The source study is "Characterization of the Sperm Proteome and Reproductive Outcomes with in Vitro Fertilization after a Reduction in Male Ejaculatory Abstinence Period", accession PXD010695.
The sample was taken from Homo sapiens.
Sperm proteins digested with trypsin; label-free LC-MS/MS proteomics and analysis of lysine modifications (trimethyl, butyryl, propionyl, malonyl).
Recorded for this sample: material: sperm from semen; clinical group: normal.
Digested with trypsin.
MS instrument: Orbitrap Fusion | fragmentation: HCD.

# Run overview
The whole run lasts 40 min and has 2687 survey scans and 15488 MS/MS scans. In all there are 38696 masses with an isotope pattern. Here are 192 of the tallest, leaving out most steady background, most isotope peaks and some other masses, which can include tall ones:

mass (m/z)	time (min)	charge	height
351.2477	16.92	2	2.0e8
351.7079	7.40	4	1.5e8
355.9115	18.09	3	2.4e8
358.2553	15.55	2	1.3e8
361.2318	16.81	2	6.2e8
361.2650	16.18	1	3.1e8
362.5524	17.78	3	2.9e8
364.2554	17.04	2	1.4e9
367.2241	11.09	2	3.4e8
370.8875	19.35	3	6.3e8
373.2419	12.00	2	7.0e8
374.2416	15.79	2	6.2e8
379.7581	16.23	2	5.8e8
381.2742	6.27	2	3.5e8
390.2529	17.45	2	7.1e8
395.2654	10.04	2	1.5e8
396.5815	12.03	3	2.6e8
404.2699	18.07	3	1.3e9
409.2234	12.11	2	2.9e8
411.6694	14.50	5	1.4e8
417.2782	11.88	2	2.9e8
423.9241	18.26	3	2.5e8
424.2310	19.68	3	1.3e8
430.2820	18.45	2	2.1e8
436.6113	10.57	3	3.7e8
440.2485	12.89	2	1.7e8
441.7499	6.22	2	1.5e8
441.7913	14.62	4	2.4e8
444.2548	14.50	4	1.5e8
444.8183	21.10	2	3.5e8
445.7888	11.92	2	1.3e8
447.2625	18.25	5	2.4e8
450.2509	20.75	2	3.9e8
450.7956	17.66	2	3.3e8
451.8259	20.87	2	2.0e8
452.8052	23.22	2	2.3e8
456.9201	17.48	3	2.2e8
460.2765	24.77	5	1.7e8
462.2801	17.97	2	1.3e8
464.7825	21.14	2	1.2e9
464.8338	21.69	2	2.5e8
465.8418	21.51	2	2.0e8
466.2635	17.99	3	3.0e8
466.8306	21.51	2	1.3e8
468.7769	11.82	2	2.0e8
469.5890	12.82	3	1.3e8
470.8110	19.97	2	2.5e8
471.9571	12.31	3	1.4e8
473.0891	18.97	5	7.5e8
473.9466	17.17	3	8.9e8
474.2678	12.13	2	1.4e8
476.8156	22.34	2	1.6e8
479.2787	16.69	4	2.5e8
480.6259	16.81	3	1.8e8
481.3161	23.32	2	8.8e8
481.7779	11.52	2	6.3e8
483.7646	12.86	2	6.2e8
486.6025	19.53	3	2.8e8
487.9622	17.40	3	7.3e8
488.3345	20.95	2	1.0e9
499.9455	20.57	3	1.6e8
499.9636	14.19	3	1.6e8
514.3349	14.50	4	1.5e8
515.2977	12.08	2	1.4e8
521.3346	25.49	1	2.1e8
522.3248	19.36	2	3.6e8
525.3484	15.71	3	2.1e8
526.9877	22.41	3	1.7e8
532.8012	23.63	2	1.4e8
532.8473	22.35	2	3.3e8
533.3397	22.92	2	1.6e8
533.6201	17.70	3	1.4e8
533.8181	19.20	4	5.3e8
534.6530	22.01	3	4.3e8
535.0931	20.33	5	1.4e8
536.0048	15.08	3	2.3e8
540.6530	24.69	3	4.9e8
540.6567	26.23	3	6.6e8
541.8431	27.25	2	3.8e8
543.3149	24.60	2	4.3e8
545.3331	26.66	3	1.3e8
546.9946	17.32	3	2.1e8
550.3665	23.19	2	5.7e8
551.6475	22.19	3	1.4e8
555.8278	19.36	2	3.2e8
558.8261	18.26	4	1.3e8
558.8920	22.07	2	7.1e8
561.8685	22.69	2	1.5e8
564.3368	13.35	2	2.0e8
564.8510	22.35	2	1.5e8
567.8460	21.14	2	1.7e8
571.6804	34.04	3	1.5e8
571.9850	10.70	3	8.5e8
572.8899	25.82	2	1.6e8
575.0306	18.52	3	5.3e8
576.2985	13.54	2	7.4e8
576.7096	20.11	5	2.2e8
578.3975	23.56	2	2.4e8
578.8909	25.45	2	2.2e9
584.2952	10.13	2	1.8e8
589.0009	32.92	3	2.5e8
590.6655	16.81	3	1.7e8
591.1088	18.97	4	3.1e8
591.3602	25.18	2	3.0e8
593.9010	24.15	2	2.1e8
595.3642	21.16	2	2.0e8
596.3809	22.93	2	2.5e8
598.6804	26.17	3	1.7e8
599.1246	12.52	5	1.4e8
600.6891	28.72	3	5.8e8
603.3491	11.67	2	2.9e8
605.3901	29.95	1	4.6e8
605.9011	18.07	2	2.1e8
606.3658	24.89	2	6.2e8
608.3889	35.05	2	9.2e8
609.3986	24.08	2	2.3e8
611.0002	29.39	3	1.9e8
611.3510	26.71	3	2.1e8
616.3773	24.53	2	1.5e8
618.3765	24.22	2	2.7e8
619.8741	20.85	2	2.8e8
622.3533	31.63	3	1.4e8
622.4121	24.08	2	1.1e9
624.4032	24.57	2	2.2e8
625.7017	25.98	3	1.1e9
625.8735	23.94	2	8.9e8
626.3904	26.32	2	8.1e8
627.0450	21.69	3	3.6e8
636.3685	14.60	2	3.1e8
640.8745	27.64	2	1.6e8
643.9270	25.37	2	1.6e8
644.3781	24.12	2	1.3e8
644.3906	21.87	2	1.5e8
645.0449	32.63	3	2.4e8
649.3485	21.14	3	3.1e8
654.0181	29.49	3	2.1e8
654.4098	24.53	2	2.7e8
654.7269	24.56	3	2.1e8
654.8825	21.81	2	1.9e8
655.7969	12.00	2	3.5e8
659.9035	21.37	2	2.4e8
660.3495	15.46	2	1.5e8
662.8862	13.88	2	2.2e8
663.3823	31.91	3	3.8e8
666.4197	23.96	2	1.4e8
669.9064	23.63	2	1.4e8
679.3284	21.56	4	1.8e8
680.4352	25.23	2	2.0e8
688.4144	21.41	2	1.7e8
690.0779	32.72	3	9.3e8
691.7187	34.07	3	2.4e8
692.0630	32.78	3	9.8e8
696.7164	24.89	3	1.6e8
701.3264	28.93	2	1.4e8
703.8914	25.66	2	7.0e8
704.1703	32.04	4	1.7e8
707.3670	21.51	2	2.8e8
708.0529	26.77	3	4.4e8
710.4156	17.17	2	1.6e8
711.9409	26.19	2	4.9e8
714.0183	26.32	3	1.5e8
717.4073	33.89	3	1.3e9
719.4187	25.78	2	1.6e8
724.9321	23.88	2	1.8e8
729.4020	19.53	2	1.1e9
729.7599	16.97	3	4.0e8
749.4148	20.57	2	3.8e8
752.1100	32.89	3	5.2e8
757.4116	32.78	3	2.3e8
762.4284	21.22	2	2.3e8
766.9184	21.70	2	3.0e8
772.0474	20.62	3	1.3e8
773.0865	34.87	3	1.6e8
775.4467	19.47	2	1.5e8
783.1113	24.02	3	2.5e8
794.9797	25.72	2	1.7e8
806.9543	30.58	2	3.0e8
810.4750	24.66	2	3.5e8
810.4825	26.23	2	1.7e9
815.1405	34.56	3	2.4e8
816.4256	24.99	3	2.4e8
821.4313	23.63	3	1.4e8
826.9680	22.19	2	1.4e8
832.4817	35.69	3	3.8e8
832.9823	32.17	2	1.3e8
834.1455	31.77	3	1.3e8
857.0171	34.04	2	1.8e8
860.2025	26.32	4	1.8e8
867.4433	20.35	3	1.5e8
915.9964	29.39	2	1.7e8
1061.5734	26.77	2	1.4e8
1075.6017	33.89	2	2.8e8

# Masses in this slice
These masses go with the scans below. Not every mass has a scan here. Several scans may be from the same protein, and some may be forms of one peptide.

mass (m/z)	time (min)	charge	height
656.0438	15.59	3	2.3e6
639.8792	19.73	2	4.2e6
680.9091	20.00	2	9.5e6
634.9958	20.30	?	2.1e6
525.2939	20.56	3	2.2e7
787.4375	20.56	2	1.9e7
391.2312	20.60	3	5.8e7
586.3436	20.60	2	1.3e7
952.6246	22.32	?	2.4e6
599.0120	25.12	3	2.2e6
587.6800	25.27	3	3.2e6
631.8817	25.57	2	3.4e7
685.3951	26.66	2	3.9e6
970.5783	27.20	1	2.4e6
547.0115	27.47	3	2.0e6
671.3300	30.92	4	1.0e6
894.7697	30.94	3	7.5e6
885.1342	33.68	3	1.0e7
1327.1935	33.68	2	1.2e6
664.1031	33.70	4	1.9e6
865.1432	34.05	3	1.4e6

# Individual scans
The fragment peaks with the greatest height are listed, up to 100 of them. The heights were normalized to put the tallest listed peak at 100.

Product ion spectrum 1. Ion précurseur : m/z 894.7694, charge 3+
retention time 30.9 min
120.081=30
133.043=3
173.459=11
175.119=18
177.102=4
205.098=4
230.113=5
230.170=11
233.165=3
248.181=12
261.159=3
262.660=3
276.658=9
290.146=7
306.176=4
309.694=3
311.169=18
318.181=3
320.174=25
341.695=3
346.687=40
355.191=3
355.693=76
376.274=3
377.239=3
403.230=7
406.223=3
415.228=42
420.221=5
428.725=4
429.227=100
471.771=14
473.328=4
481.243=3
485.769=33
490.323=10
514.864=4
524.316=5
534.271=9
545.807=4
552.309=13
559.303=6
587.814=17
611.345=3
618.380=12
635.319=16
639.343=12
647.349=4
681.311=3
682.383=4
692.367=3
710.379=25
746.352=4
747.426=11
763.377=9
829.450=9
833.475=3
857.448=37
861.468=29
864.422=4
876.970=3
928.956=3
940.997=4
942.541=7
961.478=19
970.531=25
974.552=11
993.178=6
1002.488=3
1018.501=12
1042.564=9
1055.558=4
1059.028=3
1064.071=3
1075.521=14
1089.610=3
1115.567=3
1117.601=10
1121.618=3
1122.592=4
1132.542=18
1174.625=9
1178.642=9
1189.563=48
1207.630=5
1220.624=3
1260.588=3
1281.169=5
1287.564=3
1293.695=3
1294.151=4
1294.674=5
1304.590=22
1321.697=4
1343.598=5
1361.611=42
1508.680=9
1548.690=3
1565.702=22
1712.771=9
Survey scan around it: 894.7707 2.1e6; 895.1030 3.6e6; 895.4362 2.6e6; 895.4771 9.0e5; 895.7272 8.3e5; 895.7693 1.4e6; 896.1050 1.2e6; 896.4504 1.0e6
Candidate peptides:
- [+229.1629]-ANHSAFLFGFGDGGGGPTQTMLDR | very strong, 99%
Peak identities: 120.081 F immonium, 175.119 y1, 177.102 int FG-CO, 205.098 int FG, 230.113 int TQ, 230.170 whole tag, 233.165 int FL-CO, 261.159 int FL, 276.658 b3(2+), 290.146 y2, 311.169 b4-H2O(2+), 318.181 int LFG, 320.174 b4(2+), 346.687 b5-H2O(2+), 355.693 b5(2+), 403.230 y3, 420.221 b6-H2O(2+), 429.227 b6(2+), 481.243 y8(2+), 485.769 b7(2+), 524.316 a3, 534.271 y4, 552.309 b3, 559.303 b8(2+), 587.814 b9(2+), 611.345 a4, 635.319 y5, 639.343 b4, 681.311 y14(2+), 682.383 a5, 692.367 b5-H2O, 710.379 b5, 746.352 y6-NH3, 763.377 y6, 829.450 a6, 857.448 b6, 864.422 y7, 942.541 a7, 961.478 y8, 970.531 b7, 1018.501 y9, 1075.521 y10, 1089.610 a8, 1117.601 b8, 1132.542 y11, 1174.625 b9, 1189.563 y12, 1287.564 y13-NH3, 1293.695 a10, 1304.590 y13, 1321.697 b10, 1343.598 y14-H2O, 1361.611 y14, 1508.680 y15, 1565.702 y16, 1712.771 y17

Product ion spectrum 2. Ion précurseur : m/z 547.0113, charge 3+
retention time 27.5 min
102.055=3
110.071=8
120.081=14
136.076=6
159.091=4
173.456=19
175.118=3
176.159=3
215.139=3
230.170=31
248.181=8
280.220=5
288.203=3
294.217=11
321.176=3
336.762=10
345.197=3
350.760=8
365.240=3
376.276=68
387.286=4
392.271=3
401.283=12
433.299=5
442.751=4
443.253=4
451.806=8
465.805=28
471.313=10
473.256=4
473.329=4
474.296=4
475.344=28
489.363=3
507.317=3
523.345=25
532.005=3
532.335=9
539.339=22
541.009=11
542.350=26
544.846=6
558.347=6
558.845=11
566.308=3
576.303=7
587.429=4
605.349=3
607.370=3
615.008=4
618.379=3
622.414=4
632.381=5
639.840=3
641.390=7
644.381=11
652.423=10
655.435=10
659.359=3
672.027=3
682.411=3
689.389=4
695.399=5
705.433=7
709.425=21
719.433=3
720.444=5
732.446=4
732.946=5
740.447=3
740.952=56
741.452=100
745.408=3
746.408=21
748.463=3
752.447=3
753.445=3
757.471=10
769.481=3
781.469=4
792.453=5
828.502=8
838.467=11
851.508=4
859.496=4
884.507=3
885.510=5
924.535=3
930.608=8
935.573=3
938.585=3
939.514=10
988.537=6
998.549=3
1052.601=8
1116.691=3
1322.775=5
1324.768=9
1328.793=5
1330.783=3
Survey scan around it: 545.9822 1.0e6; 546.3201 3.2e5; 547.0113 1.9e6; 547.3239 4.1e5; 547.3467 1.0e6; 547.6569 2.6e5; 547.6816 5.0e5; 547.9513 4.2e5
Candidate peptides:
- [+229.1629]-K[+229.1629]LTEWFK[+229.1629] | very strong, 99%
Peak identities: 102.055 E immonium, 120.081 F immonium, 159.091 W immonium, 230.170 whole tag, 294.217 b1(2+), 350.760 b2(2+), 376.276 y1, 401.283 b3(2+), 465.805 b4(2+), 523.345 y2, 541.009 parent-H2O(3+), 558.845 b5(2+), 587.429 b1, 632.381 b6(2+), 709.425 y3, 838.467 y4, 930.608 b4, 939.514 y5, 1052.601 y6, 1116.691 b5

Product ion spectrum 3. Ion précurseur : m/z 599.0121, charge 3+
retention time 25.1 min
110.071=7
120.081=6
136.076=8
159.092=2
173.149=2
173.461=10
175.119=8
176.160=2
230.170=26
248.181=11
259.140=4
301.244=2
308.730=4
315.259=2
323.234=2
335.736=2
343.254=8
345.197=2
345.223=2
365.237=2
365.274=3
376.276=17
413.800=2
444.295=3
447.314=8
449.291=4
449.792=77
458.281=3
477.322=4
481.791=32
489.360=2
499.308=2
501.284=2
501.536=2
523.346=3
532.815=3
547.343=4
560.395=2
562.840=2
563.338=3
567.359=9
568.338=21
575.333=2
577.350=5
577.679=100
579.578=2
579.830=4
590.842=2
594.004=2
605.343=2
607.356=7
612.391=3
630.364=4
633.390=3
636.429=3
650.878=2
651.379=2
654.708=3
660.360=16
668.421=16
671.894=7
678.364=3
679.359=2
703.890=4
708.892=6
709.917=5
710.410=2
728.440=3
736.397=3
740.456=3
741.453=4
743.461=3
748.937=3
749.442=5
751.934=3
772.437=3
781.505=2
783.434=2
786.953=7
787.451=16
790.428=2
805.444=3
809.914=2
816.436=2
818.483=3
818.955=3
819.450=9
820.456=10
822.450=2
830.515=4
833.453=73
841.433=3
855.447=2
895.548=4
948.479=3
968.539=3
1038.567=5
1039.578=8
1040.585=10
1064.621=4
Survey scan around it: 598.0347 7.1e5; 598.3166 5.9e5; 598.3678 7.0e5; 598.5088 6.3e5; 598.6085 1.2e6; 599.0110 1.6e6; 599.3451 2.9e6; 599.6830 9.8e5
Candidate peptides:
- [+229.1629]-M[+15.9949]K[+229.1629]IDPEAFITR | very strong, 99%
Peak identities: 120.081 F immonium, 175.119 y1, 230.170 whole tag, 259.140 y2-NH3, 481.791 b4(2+), 577.679 parent-CH4SO(3+), 607.356 y5, 630.364 b7(2+), 703.890 b8(2+), 709.917 y10(2+), 736.397 y6, 830.515 b3-NH3, 833.453 y7, 948.479 y8

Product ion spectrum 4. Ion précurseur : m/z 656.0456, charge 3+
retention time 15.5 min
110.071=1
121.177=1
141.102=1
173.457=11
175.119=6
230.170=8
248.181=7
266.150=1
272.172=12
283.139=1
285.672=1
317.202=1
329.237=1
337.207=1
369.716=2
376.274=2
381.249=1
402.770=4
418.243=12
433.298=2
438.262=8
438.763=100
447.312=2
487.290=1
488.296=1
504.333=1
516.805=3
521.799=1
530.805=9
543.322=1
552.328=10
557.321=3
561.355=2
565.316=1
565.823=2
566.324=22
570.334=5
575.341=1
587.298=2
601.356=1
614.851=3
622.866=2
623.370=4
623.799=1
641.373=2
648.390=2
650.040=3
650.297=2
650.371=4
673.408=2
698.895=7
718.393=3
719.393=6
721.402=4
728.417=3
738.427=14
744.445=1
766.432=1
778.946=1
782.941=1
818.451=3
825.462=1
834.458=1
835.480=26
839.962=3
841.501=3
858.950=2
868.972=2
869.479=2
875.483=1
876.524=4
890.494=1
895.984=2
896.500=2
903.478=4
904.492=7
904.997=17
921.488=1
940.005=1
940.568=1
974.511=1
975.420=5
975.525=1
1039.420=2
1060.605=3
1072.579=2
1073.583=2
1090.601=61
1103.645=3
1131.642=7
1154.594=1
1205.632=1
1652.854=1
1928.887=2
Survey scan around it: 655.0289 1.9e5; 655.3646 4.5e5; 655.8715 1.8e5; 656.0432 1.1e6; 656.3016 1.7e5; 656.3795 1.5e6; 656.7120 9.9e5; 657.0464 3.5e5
Candidate peptides:
- [+229.1629]-SSK[+229.1629]DPSAPPAPANLR | very strong, 99%
Peak identities: 175.119 y1, 230.170 whole tag, 266.150 int APP, 283.139 int PAN, 285.672 y5(2+), 317.202 b1, 369.716 y7(2+), 381.249 b3(2+), 418.243 y8(2+), 438.763 b4(2+), 487.290 b5(2+), 521.799 b6-H2O(2+), 530.805 b6(2+), 557.321 b7-H2O(2+), 566.324 b7(2+), 570.334 y5, 614.851 b8(2+), 641.373 y6, 650.040 parent-H2O(3+), 650.371 parent-NH3(3+), 698.895 b10(2+), 721.402 y7-NH3, 738.427 y7, 782.941 b12(2+), 818.451 y8-NH3, 825.462 y14(2+), 835.480 y8, 839.962 b13(2+), 876.524 b4, 896.500 b14(2+), 1060.605 b6, 1073.583 y11-NH3, 1090.601 y11, 1103.645 a7, 1131.642 b7, 1205.632 y12

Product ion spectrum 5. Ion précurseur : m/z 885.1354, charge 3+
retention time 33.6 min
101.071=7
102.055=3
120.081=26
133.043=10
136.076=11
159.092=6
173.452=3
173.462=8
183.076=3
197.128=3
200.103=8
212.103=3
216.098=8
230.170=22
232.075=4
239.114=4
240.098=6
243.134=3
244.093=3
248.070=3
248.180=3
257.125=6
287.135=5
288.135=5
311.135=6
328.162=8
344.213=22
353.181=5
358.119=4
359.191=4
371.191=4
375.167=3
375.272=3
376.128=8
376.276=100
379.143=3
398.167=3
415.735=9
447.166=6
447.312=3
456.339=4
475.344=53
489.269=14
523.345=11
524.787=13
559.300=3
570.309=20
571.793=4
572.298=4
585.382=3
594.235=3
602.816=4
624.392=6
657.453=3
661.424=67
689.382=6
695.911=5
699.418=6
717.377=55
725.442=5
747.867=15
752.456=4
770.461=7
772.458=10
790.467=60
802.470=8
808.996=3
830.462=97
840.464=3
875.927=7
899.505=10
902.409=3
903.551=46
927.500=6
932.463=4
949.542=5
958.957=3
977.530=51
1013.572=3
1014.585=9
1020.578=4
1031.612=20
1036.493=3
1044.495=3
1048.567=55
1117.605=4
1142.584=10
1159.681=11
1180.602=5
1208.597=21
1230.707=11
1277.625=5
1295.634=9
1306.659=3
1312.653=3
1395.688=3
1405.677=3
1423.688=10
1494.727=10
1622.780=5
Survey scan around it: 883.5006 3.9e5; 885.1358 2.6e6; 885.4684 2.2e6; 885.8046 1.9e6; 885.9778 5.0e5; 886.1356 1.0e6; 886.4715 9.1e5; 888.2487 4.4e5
Candidate peptides:
- [+229.1629]-NPEFIFAC[+57.0215]SQAQQLEWVK[+229.1629] | very strong, 99%
Peak identities: 101.071 Q immonium, 102.055 E immonium, 120.081 F immonium, 133.043 C(cam) immonium, 159.092 W immonium, 200.103 int QA, 216.098 int SQ, 230.170 whole tag, 232.075 int AC[+57.0215], 243.134 int LE, 248.070 int C[+57.0215]S, 257.125 int QQ, 287.135 int SQA, 328.162 int QAQ, 344.213 b1, 353.181 int QLE-H2O, 358.119 int C[+57.0215]SQ-H2O, 371.191 int QLE, 376.128 int C[+57.0215]SQ, 376.276 y1, 379.143 int FAC[+57.0215], 447.166 int AC[+57.0215]SQ, 475.344 y2, 570.309 b3, 661.424 y3, 689.382 a4, 717.377 b4, 772.458 y4-H2O, 790.467 y4, 802.470 a5, 830.462 b5, 903.551 y5, 977.530 b6, 1014.585 y6-NH3, 1020.578 a7, 1031.612 y6, 1048.567 b7, 1180.602 a8, 1208.597 b8, 1230.707 y8, 1277.625 b9-H2O, 1295.634 b9, 1395.688 a10, 1405.677 b10-H2O, 1423.688 b10, 1494.727 b11, 1622.780 b12

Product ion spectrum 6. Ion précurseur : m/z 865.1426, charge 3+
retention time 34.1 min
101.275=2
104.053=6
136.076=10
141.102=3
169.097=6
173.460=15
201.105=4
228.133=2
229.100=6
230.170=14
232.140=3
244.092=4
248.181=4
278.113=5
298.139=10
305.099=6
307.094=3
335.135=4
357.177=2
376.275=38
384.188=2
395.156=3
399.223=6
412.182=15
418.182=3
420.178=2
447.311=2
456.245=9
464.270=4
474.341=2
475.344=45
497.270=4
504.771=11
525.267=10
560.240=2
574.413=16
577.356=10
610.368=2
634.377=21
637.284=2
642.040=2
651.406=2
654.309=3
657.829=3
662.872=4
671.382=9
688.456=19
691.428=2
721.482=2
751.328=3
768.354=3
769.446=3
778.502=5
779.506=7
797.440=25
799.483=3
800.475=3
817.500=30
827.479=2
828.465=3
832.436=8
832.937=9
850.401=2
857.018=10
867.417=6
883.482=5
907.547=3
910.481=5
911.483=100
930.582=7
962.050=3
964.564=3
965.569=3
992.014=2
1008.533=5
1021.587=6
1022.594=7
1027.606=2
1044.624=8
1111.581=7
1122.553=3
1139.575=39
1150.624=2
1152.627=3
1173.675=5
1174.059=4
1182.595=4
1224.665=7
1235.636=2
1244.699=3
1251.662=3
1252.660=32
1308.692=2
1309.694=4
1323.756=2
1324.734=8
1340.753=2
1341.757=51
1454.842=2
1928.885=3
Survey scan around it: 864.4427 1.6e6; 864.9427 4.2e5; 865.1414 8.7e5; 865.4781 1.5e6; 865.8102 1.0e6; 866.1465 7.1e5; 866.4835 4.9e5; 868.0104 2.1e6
Candidate peptides:
- [+229.1629]-SFLGYNPMIPAENIENVVK[+229.1629] | very strong, 99%
Peak identities: 104.053 M immonium, 136.076 Y immonium, 141.102 int PA-CO, 169.097 int PA, 201.105 int PM-CO, 228.133 int NI, 229.100 int PM, 230.170 whole tag, 244.092 int EN, 278.113 int YN, 298.139 int PAE, 335.135 int GYN, 357.177 int ENI, 376.275 y1, 412.182 int PAEN, 456.245 int IENV, 464.270 b2, 475.344 y2, 525.267 int PAENI, 574.413 y3, 577.356 b3, 634.377 b4, 654.309 int PAENIE, 662.872 y10-NH3(2+), 671.382 y10(2+), 688.456 y4, 769.446 a5, 797.440 b5, 799.483 y5-H2O, 800.475 y5-NH3, 817.500 y5, 883.482 a6, 911.483 b6, 930.582 y6, 1008.533 b7, 1027.606 y7-NH3, 1044.624 y7, 1111.581 a8, 1122.553 b8-NH3, 1139.575 b8, 1173.675 y8, 1224.665 a9, 1235.636 b9-NH3, 1244.699 y9, 1252.660 b9, 1323.756 y10-H2O, 1324.734 y10-NH3, 1341.757 y10, 1454.842 y11

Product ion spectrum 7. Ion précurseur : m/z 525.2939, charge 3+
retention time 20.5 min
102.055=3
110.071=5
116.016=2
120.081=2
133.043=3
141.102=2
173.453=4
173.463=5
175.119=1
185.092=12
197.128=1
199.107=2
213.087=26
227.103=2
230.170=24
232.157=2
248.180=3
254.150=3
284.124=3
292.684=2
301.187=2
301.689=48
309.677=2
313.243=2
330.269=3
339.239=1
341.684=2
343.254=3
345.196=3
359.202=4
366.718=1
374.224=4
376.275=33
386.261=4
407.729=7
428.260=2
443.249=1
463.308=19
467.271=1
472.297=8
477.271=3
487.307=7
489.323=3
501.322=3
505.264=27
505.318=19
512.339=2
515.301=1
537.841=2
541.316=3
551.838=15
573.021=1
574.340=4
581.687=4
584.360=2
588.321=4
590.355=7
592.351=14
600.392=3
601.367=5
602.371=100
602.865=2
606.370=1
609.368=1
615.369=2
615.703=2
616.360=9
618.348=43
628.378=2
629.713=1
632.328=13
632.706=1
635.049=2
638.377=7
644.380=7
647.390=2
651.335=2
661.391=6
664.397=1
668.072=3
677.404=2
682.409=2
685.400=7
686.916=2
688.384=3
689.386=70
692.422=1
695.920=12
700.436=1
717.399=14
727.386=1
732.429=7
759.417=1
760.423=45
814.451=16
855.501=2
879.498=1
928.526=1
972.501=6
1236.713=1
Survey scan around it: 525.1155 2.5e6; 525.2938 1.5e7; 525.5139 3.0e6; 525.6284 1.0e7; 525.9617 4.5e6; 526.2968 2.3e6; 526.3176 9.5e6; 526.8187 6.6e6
Candidate peptides:
- [+229.1629]-GSMIAAPDPEK[+229.1629] | very strong, 99%
Peak identities: 102.055 E immonium, 185.092 int PD-CO, 199.107 int PE-CO, 213.087 int PD, 227.103 int PE, 230.170 whole tag, 284.124 int APD, 292.684 y3-H2O(2+), 301.689 y3(2+), 359.202 y4(2+), 374.224 b2, 376.275 y1, 407.729 y5(2+), 443.249 y6(2+), 477.271 a3, 487.307 y2-H2O, 505.264 b3, 505.318 y2, 584.360 y3-H2O, 590.355 a4, 602.371 y3, 618.348 b4, 661.391 a5, 689.386 b5, 717.399 y4, 732.429 a6, 760.423 b6, 814.451 y5, 972.501 b8

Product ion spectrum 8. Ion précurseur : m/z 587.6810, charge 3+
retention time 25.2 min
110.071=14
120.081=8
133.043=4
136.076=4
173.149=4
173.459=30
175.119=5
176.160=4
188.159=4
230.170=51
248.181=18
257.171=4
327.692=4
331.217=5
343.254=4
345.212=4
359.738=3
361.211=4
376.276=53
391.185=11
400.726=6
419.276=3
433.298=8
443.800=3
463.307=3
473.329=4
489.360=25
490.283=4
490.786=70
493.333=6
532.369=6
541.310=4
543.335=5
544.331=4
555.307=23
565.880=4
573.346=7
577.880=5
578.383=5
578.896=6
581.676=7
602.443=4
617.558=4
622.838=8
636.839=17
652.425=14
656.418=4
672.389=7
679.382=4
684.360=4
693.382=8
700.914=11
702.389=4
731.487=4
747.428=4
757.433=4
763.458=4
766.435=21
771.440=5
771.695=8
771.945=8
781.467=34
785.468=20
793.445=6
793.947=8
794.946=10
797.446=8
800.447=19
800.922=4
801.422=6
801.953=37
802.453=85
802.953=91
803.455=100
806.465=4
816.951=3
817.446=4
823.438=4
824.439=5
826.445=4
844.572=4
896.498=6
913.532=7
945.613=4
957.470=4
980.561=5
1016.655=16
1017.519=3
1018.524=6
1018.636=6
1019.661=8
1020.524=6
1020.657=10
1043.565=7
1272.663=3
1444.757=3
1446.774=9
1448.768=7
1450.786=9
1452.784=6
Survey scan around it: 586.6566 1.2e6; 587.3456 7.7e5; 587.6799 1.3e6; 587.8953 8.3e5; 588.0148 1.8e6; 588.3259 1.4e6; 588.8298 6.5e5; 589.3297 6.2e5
Candidate peptides:
- [+229.1629]-MK[+229.1629]FDEYIK[+229.1629] | very strong, 99%
Peak identities: 120.081 F immonium, 136.076 Y immonium, 230.170 whole tag, 359.738 b2(2+), 361.211 b1, 376.276 y1, 489.360 y2, 490.786 b4(2+), 555.307 b5(2+), 581.676 parent-H2O(3+), 636.839 b6(2+), 652.425 y3, 693.382 b7(2+), 700.914 y7(2+), 763.458 y4-H2O, 781.467 y4, 896.498 y5, 980.561 b4, 1043.565 y6, 1272.663 b6

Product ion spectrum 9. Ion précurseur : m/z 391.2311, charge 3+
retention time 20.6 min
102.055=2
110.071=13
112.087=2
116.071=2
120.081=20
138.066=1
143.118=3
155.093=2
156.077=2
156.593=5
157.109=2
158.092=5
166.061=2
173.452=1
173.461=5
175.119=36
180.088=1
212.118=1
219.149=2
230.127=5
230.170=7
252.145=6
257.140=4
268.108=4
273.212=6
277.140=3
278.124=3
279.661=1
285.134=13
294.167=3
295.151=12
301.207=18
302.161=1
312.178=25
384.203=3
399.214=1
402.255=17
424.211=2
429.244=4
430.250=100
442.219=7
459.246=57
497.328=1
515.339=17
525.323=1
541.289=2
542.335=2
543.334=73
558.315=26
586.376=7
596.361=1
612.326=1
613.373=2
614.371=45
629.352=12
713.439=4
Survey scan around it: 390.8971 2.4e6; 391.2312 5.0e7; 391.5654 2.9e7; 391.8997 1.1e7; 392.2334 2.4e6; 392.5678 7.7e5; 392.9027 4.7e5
Candidate peptides:
- [+229.1629]-AELAVFHR | very strong, 99%
Peak identities: 102.055 E immonium, 110.071 H immonium, 112.087 R-NH3 immonium, 120.081 F immonium, 156.593 y2(2+), 157.109 y1-H2O, 158.092 y1-NH3, 175.119 y1, 230.127 y3(2+), 230.170 whole tag, 257.140 int FH-CO, 273.212 a1, 279.661 y4(2+), 285.134 int FH, 294.167 y2-H2O, 295.151 y2-NH3, 301.207 b1, 312.178 y2, 384.203 int VFH, 402.255 a2, 430.250 b2, 442.219 y3-NH3, 459.246 y3, 515.339 a3, 525.323 b3-H2O, 541.289 y4-NH3, 543.334 b3, 558.315 y4, 586.376 a4, 596.361 b4-H2O, 612.326 y5-NH3, 614.371 b4, 629.352 y5, 713.439 b5

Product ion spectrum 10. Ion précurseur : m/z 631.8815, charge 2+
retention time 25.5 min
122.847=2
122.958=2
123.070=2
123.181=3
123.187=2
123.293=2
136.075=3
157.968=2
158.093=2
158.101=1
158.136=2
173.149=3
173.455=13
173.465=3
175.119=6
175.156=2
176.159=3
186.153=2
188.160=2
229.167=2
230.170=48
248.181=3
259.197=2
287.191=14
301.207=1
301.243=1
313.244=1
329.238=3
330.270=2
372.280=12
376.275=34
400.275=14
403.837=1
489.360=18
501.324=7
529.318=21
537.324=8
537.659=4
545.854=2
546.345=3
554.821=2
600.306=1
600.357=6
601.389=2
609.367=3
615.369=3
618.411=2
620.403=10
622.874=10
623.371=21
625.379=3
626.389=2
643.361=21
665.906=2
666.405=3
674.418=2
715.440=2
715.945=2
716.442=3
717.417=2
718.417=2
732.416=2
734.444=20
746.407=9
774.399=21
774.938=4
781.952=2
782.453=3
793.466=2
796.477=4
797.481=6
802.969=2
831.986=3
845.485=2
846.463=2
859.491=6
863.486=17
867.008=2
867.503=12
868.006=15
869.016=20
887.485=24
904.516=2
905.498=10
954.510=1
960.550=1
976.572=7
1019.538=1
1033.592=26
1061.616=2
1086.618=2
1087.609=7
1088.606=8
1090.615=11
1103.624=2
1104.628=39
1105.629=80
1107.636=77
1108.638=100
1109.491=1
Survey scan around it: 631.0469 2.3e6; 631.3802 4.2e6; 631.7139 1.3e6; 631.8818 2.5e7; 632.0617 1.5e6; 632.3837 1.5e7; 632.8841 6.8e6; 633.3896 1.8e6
Candidate peptides:
- [+229.1629]-GLENMLK[+229.1629] | very strong, 99%
Peak identities: 230.170 whole tag, 259.197 a1, 287.191 b1, 372.280 a2, 376.275 y1, 400.275 b2, 489.360 y2, 501.324 a3, 529.318 b3, 615.369 a4, 620.403 y3, 622.874 parent-H2O(2+), 623.371 parent-NH3(2+), 643.361 b4, 717.417 y4-NH3, 734.444 y4, 746.407 a5, 774.399 b5, 846.463 y5-NH3, 859.491 a6, 863.486 y5, 887.485 b6, 976.572 y6

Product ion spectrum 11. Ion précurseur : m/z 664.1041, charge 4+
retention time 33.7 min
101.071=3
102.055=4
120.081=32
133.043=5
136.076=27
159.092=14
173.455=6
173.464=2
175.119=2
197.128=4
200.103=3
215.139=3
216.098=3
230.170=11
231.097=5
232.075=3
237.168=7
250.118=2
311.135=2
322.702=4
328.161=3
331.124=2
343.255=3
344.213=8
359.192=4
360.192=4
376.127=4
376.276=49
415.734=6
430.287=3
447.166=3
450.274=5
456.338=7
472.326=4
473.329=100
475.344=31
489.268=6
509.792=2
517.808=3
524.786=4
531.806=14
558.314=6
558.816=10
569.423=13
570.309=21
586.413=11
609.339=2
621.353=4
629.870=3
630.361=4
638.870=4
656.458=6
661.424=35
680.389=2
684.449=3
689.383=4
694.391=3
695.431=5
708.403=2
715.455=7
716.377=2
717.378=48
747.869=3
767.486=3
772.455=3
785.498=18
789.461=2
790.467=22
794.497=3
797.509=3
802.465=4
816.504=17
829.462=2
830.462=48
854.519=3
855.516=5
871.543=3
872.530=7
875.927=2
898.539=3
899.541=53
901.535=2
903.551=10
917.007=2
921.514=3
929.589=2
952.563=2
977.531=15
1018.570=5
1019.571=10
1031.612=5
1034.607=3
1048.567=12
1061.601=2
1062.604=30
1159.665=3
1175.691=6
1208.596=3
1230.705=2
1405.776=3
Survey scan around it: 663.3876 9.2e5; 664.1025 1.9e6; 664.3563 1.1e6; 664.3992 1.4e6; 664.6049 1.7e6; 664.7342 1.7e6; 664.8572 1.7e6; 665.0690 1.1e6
Same neutral mass as scan 5, at another charge and at about the same time. Shared peaks include that scan's b8, y1, y2, y3, y4, y5, y6 and y8.
Candidate peptides:
- [+229.1629]-NPEFIFAC[+57.0215]SQAQQLEWVK[+229.1629] | very strong, 99%
Peak identities: 101.071 Q immonium, 102.055 E immonium, 120.081 F immonium, 133.043 C(cam) immonium, 159.092 W immonium, 230.170 whole tag, 322.702 y3-NH3(2+), 328.161 int QAQ, 344.213 b1, 376.127 int C[+57.0215]SQ, 376.276 y1, 447.166 int AC[+57.0215]SQ, 475.344 y2, 570.309 b3, 661.424 y3, 689.383 a4, 717.378 b4, 772.455 y4-H2O, 790.467 y4, 802.465 a5, 830.462 b5, 903.551 y5, 977.531 b6, 1031.612 y6, 1048.567 b7, 1159.665 y7, 1208.596 b8, 1230.705 y8
Likely interfering peptide: [+229.1629]-LILSENYLTELPK[+229.1629], charge 3, m/z 664.40; its peaks: 456.338 b2, 473.329 y2, 569.423 b3, 586.413 y3, 656.458 b4, 715.455 y4, 785.498 b5, 816.504 y5, 899.541 b6, 929.589 y6, 1062.604 b7, 1175.691 b8, 1405.776 b10

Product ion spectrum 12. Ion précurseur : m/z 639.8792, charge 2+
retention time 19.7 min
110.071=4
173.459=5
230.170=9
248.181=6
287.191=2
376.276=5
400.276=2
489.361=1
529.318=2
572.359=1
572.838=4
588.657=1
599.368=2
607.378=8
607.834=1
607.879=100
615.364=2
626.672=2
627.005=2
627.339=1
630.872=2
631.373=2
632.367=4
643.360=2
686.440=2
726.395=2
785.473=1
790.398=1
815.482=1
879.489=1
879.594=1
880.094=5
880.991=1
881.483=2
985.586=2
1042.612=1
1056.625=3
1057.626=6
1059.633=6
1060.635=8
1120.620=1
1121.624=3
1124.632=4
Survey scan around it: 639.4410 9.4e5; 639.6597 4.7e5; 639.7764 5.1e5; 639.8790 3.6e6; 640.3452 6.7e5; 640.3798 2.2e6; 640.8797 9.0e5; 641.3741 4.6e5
Compared with scan 10, this peptide measures about 16.00 Da heavier. Recurring here: that scan's b1, b2, b3, b4, y1 and y2. Moved by the same mass: that scan's b5 to 790.398, y5 to 879.489.
Candidate peptides:
- [+229.1629]-GLENM[+15.9949]LK[+229.1629] | strong, 90%
Peak identities: 230.170 whole tag, 287.191 b1, 376.276 y1, 400.276 b2, 489.361 y2, 529.318 b3, 607.879 parent-CH4SO(2+), 615.364 a4, 630.872 parent-H2O(2+), 631.373 parent-H2O(2+) iso1, 643.360 b4, 686.440 y4-CH4SO, 726.395 b5-CH4SO, 790.398 b5, 815.482 y5-CH4SO, 879.489 y5

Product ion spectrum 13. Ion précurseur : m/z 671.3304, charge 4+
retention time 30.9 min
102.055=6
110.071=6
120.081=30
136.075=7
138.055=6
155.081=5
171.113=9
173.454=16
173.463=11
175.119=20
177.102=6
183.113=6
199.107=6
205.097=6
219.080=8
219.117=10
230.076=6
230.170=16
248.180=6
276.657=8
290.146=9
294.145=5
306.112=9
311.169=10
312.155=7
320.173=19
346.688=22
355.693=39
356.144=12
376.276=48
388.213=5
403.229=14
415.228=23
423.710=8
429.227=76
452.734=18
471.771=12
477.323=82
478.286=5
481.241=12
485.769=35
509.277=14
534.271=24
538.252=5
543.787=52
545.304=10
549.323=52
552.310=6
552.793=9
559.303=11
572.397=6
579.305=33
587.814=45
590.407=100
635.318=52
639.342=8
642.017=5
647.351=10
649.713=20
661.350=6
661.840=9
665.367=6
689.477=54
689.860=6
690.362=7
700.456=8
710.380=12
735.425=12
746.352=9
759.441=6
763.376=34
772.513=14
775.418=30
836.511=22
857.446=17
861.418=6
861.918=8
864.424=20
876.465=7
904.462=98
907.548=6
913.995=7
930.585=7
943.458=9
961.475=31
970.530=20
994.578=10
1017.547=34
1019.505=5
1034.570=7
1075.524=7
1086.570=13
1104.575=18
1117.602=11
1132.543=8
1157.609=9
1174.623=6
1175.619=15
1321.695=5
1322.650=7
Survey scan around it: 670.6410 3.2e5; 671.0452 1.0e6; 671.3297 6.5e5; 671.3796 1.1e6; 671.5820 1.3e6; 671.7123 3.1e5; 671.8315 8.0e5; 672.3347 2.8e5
Same neutral mass as scan 1, in a different charge state and at about the same time. The peaks in common include that scan's y4, y5, y6, y7, y8, y8(2+), y10 and y11.
Candidate peptides:
- [+229.1629]-ANHSAFLFGFGDGGGGPTQTMLDR | very strong, 99%
Peak identities: 110.071 H immonium, 120.081 F immonium, 155.081 int GP, 171.113 int PT-CO, 175.119 y1, 177.102 int FG-CO, 199.107 int PT, 205.097 int FG, 230.076 int GDG, 230.170 whole tag, 276.657 b3(2+), 290.146 y2, 311.169 b4-H2O(2+), 320.173 b4(2+), 346.688 b5-H2O(2+), 355.693 b5(2+), 403.229 y3, 423.710 y7-H2O(2+), 429.227 b6(2+), 481.241 y8(2+), 485.769 b7(2+), 534.271 y4, 552.310 b3, 559.303 b8(2+), 579.305 b9-NH3(2+), 587.814 b9(2+), 635.318 y5, 639.342 b4, 661.350 b10(2+), 689.860 b11(2+), 690.362 b11(2+) iso1, 710.380 b5, 746.352 y6-NH3, 763.376 y6, 857.446 b6, 861.418 b16(2+), 861.918 b16(2+) iso1, 864.424 y7, 943.458 y8-H2O, 961.475 y8, 970.530 b7, 1075.524 y10, 1117.602 b8, 1132.543 y11, 1174.623 b9, 1321.695 b10
Likely interfering peptide: [+229.1629]-TFAPEEISAM[+15.9949]VLTK[+229.1629], charge 3, m/z 671.05; its peaks: 376.276 y1, 477.323 y2, 478.286 b2, 549.323 b3, 590.407 y3, 689.477 y4, 775.418 b5, 836.511 y5, 904.462 b6, 907.548 y6, 994.578 y7, 1017.547 b7, 1104.575 b8, 1175.619 b9, 1322.650 b10

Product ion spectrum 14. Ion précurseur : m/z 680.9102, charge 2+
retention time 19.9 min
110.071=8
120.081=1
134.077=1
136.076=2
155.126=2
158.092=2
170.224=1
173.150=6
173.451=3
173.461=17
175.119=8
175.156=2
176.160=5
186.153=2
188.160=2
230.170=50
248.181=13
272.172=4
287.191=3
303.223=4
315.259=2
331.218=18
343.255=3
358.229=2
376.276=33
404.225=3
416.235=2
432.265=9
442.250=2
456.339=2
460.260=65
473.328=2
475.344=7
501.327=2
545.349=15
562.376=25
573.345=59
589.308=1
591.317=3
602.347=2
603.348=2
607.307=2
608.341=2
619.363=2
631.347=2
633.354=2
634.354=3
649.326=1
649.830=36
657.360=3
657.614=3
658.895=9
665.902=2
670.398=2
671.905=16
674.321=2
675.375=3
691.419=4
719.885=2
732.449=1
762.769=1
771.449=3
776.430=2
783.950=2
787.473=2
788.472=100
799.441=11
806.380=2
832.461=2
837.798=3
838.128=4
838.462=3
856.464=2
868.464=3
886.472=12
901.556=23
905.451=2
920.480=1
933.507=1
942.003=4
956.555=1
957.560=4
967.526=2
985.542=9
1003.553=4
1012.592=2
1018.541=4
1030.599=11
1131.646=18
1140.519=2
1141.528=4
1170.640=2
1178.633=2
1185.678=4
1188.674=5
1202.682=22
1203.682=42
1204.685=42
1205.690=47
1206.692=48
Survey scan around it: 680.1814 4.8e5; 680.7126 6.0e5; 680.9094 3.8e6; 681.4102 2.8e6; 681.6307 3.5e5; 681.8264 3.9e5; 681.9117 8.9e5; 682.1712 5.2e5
Candidate peptides:
- [+229.1629]-TELPESVK[+229.1629] | very strong, 99%
Peak identities: 230.170 whole tag, 303.223 a1, 331.218 b1, 376.276 y1, 432.265 a2, 442.250 b2-H2O, 460.260 b2, 475.344 y2, 545.349 a3, 562.376 y3, 573.345 b3, 670.398 b4, 671.905 parent-H2O(2+), 691.419 y4, 771.449 y5-NH3, 788.472 y5, 799.441 b5, 868.464 b6-H2O, 886.472 b6, 901.556 y6, 967.526 b7-H2O, 985.542 b7, 1012.592 y7-H2O, 1030.599 y7

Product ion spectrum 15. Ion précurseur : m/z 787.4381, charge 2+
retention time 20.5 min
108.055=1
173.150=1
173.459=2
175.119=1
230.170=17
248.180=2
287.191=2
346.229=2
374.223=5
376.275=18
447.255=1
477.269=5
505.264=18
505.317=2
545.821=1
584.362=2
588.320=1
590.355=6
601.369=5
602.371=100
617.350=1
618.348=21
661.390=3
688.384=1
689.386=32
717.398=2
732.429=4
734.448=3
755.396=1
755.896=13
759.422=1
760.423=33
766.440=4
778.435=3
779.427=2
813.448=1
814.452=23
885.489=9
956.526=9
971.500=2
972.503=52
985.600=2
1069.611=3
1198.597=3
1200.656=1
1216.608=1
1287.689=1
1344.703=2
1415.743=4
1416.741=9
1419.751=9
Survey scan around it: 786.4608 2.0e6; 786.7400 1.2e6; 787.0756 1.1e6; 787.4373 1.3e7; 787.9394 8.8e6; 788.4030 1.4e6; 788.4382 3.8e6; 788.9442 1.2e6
The same neutral mass as scan 7, at another charge and at about the same time. Shared peaks include scan 7's b5, b6, b8, y1, y2, y3, y4 and y5.
Candidate peptides:
- [+229.1629]-GSMIAAPDPEK[+229.1629] | very strong, 99%
Peak identities: 230.170 whole tag, 287.191 b1, 346.229 a2, 374.223 b2, 376.275 y1, 477.269 a3, 505.264 b3, 505.317 y2, 584.362 y3-H2O, 590.355 a4, 602.371 y3, 618.348 b4, 661.390 a5, 689.386 b5, 717.398 y4, 732.429 a6, 760.423 b6, 778.435 parent-H2O(2+), 814.452 y5, 885.489 y6, 956.526 y7, 972.503 b8, 1069.611 y8, 1198.597 b10, 1200.656 y9, 1287.689 y10

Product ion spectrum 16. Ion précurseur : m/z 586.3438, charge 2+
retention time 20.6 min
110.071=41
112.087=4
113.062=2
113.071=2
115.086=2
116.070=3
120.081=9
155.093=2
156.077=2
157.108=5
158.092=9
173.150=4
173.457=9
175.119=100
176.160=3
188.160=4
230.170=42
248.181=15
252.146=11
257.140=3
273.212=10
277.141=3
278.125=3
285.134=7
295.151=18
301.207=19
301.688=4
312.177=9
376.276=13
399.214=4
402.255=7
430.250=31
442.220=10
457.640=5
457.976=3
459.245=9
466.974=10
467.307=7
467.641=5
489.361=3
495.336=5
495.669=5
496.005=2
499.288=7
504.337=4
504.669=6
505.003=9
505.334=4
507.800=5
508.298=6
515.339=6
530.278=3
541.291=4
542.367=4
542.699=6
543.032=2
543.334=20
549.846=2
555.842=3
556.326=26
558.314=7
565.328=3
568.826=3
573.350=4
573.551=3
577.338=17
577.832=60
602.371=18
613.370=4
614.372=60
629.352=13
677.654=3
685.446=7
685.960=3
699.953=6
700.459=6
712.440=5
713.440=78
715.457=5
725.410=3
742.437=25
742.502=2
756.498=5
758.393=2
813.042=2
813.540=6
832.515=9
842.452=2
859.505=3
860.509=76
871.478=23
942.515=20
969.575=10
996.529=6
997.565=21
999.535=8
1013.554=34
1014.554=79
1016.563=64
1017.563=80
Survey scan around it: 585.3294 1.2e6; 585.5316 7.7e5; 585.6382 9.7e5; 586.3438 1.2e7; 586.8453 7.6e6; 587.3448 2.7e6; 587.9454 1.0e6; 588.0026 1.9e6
Same neutral mass as scan 9, in a different charge state and at about the same time. Recurring here: scan 9's b3, b4, b5, y1, y2, y3, y4 and y5.
Candidate peptides:
- [+229.1629]-AELAVFHR | very strong, 99%
Peak identities: 110.071 H immonium, 112.087 R-NH3 immonium, 120.081 F immonium, 157.108 y1-H2O, 158.092 y1-NH3, 175.119 y1, 230.170 whole tag, 257.140 int FH-CO, 273.212 a1, 285.134 int FH, 295.151 y2-NH3, 301.207 b1, 312.177 y2, 402.255 a2, 430.250 b2, 442.220 y3-NH3, 459.245 y3, 499.288 b7(2+), 515.339 a3, 541.291 y4-NH3, 543.334 b3, 558.314 y4, 577.338 parent-H2O(2+), 577.832 parent-NH3(2+), 614.372 b4, 629.352 y5, 685.446 a5, 713.440 b5, 725.410 y6-NH3, 742.437 y6, 832.515 a6, 860.509 b6, 871.478 y7, 969.575 a7, 997.565 b7

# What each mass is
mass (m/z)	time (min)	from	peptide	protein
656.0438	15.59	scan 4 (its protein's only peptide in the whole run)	[+229.1629]-SSK[+229.1629]DPSAPPAPANLR	ANOS1 (rests on one peptide)
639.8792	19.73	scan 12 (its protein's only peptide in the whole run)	[+229.1629]-GLENM[+15.9949]LK[+229.1629]	GLB1L (rests on one peptide)
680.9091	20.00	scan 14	[+229.1629]-TELPESVK[+229.1629]	DNAH10
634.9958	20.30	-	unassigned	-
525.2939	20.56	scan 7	[+229.1629]-GSMIAAPDPEK[+229.1629]	MAN2C1
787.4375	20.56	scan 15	[+229.1629]-GSMIAAPDPEK[+229.1629]	MAN2C1
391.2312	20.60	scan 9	[+229.1629]-AELAVFHR	MAN2C1
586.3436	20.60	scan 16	[+229.1629]-AELAVFHR	MAN2C1
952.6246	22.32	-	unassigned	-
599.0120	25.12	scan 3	[+229.1629]-M[+15.9949]K[+229.1629]IDPEAFITR	GCN1
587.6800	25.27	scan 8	[+229.1629]-MK[+229.1629]FDEYIK[+229.1629]	DNAH10
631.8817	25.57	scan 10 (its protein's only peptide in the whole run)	[+229.1629]-GLENMLK[+229.1629]	GLB1L (rests on one peptide)
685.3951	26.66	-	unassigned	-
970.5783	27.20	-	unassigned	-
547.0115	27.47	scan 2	[+229.1629]-K[+229.1629]LTEWFK[+229.1629]	GCN1
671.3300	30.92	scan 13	[+229.1629]-ANHSAFLFGFGDGGGGPTQTMLDR	MAN2C1
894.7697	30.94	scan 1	[+229.1629]-ANHSAFLFGFGDGGGGPTQTMLDR	MAN2C1
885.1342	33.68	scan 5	[+229.1629]-NPEFIFAC[+57.0215]SQAQQLEWVK[+229.1629]	MAN2C1
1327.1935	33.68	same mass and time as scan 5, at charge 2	[+229.1629]-NPEFIFAC[+57.0215]SQAQQLEWVK[+229.1629]	MAN2C1
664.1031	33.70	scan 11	[+229.1629]-NPEFIFAC[+57.0215]SQAQQLEWVK[+229.1629]	MAN2C1
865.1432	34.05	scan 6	[+229.1629]-SFLGYNPMIPAENIENVVK[+229.1629]	DNAH10

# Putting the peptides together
- Scans 1, 5, 7, 9, 11, 13, 15 and 16: 4 peptides of Alpha-mannosidase 2C1 (MAN2C1, Q9NTJ4). These scans cover residues 159-169, 176-183, 290-307 and 452-475 of its 1040 residues.
- Scans 2 and 3: 2 peptides of Stalled ribosome sensor GCN1 (GCN1, Q92616). These scans cover residues 424-430 and 694-704 of its 2671 residues.
- Scans 6, 8 and 14: 3 peptides of Dynein axonemal heavy chain 10 (DNAH10, Q8IVF4). These scans cover residues 1942-1949, 2360-2367 and 2973-2991 of its 4471 residues.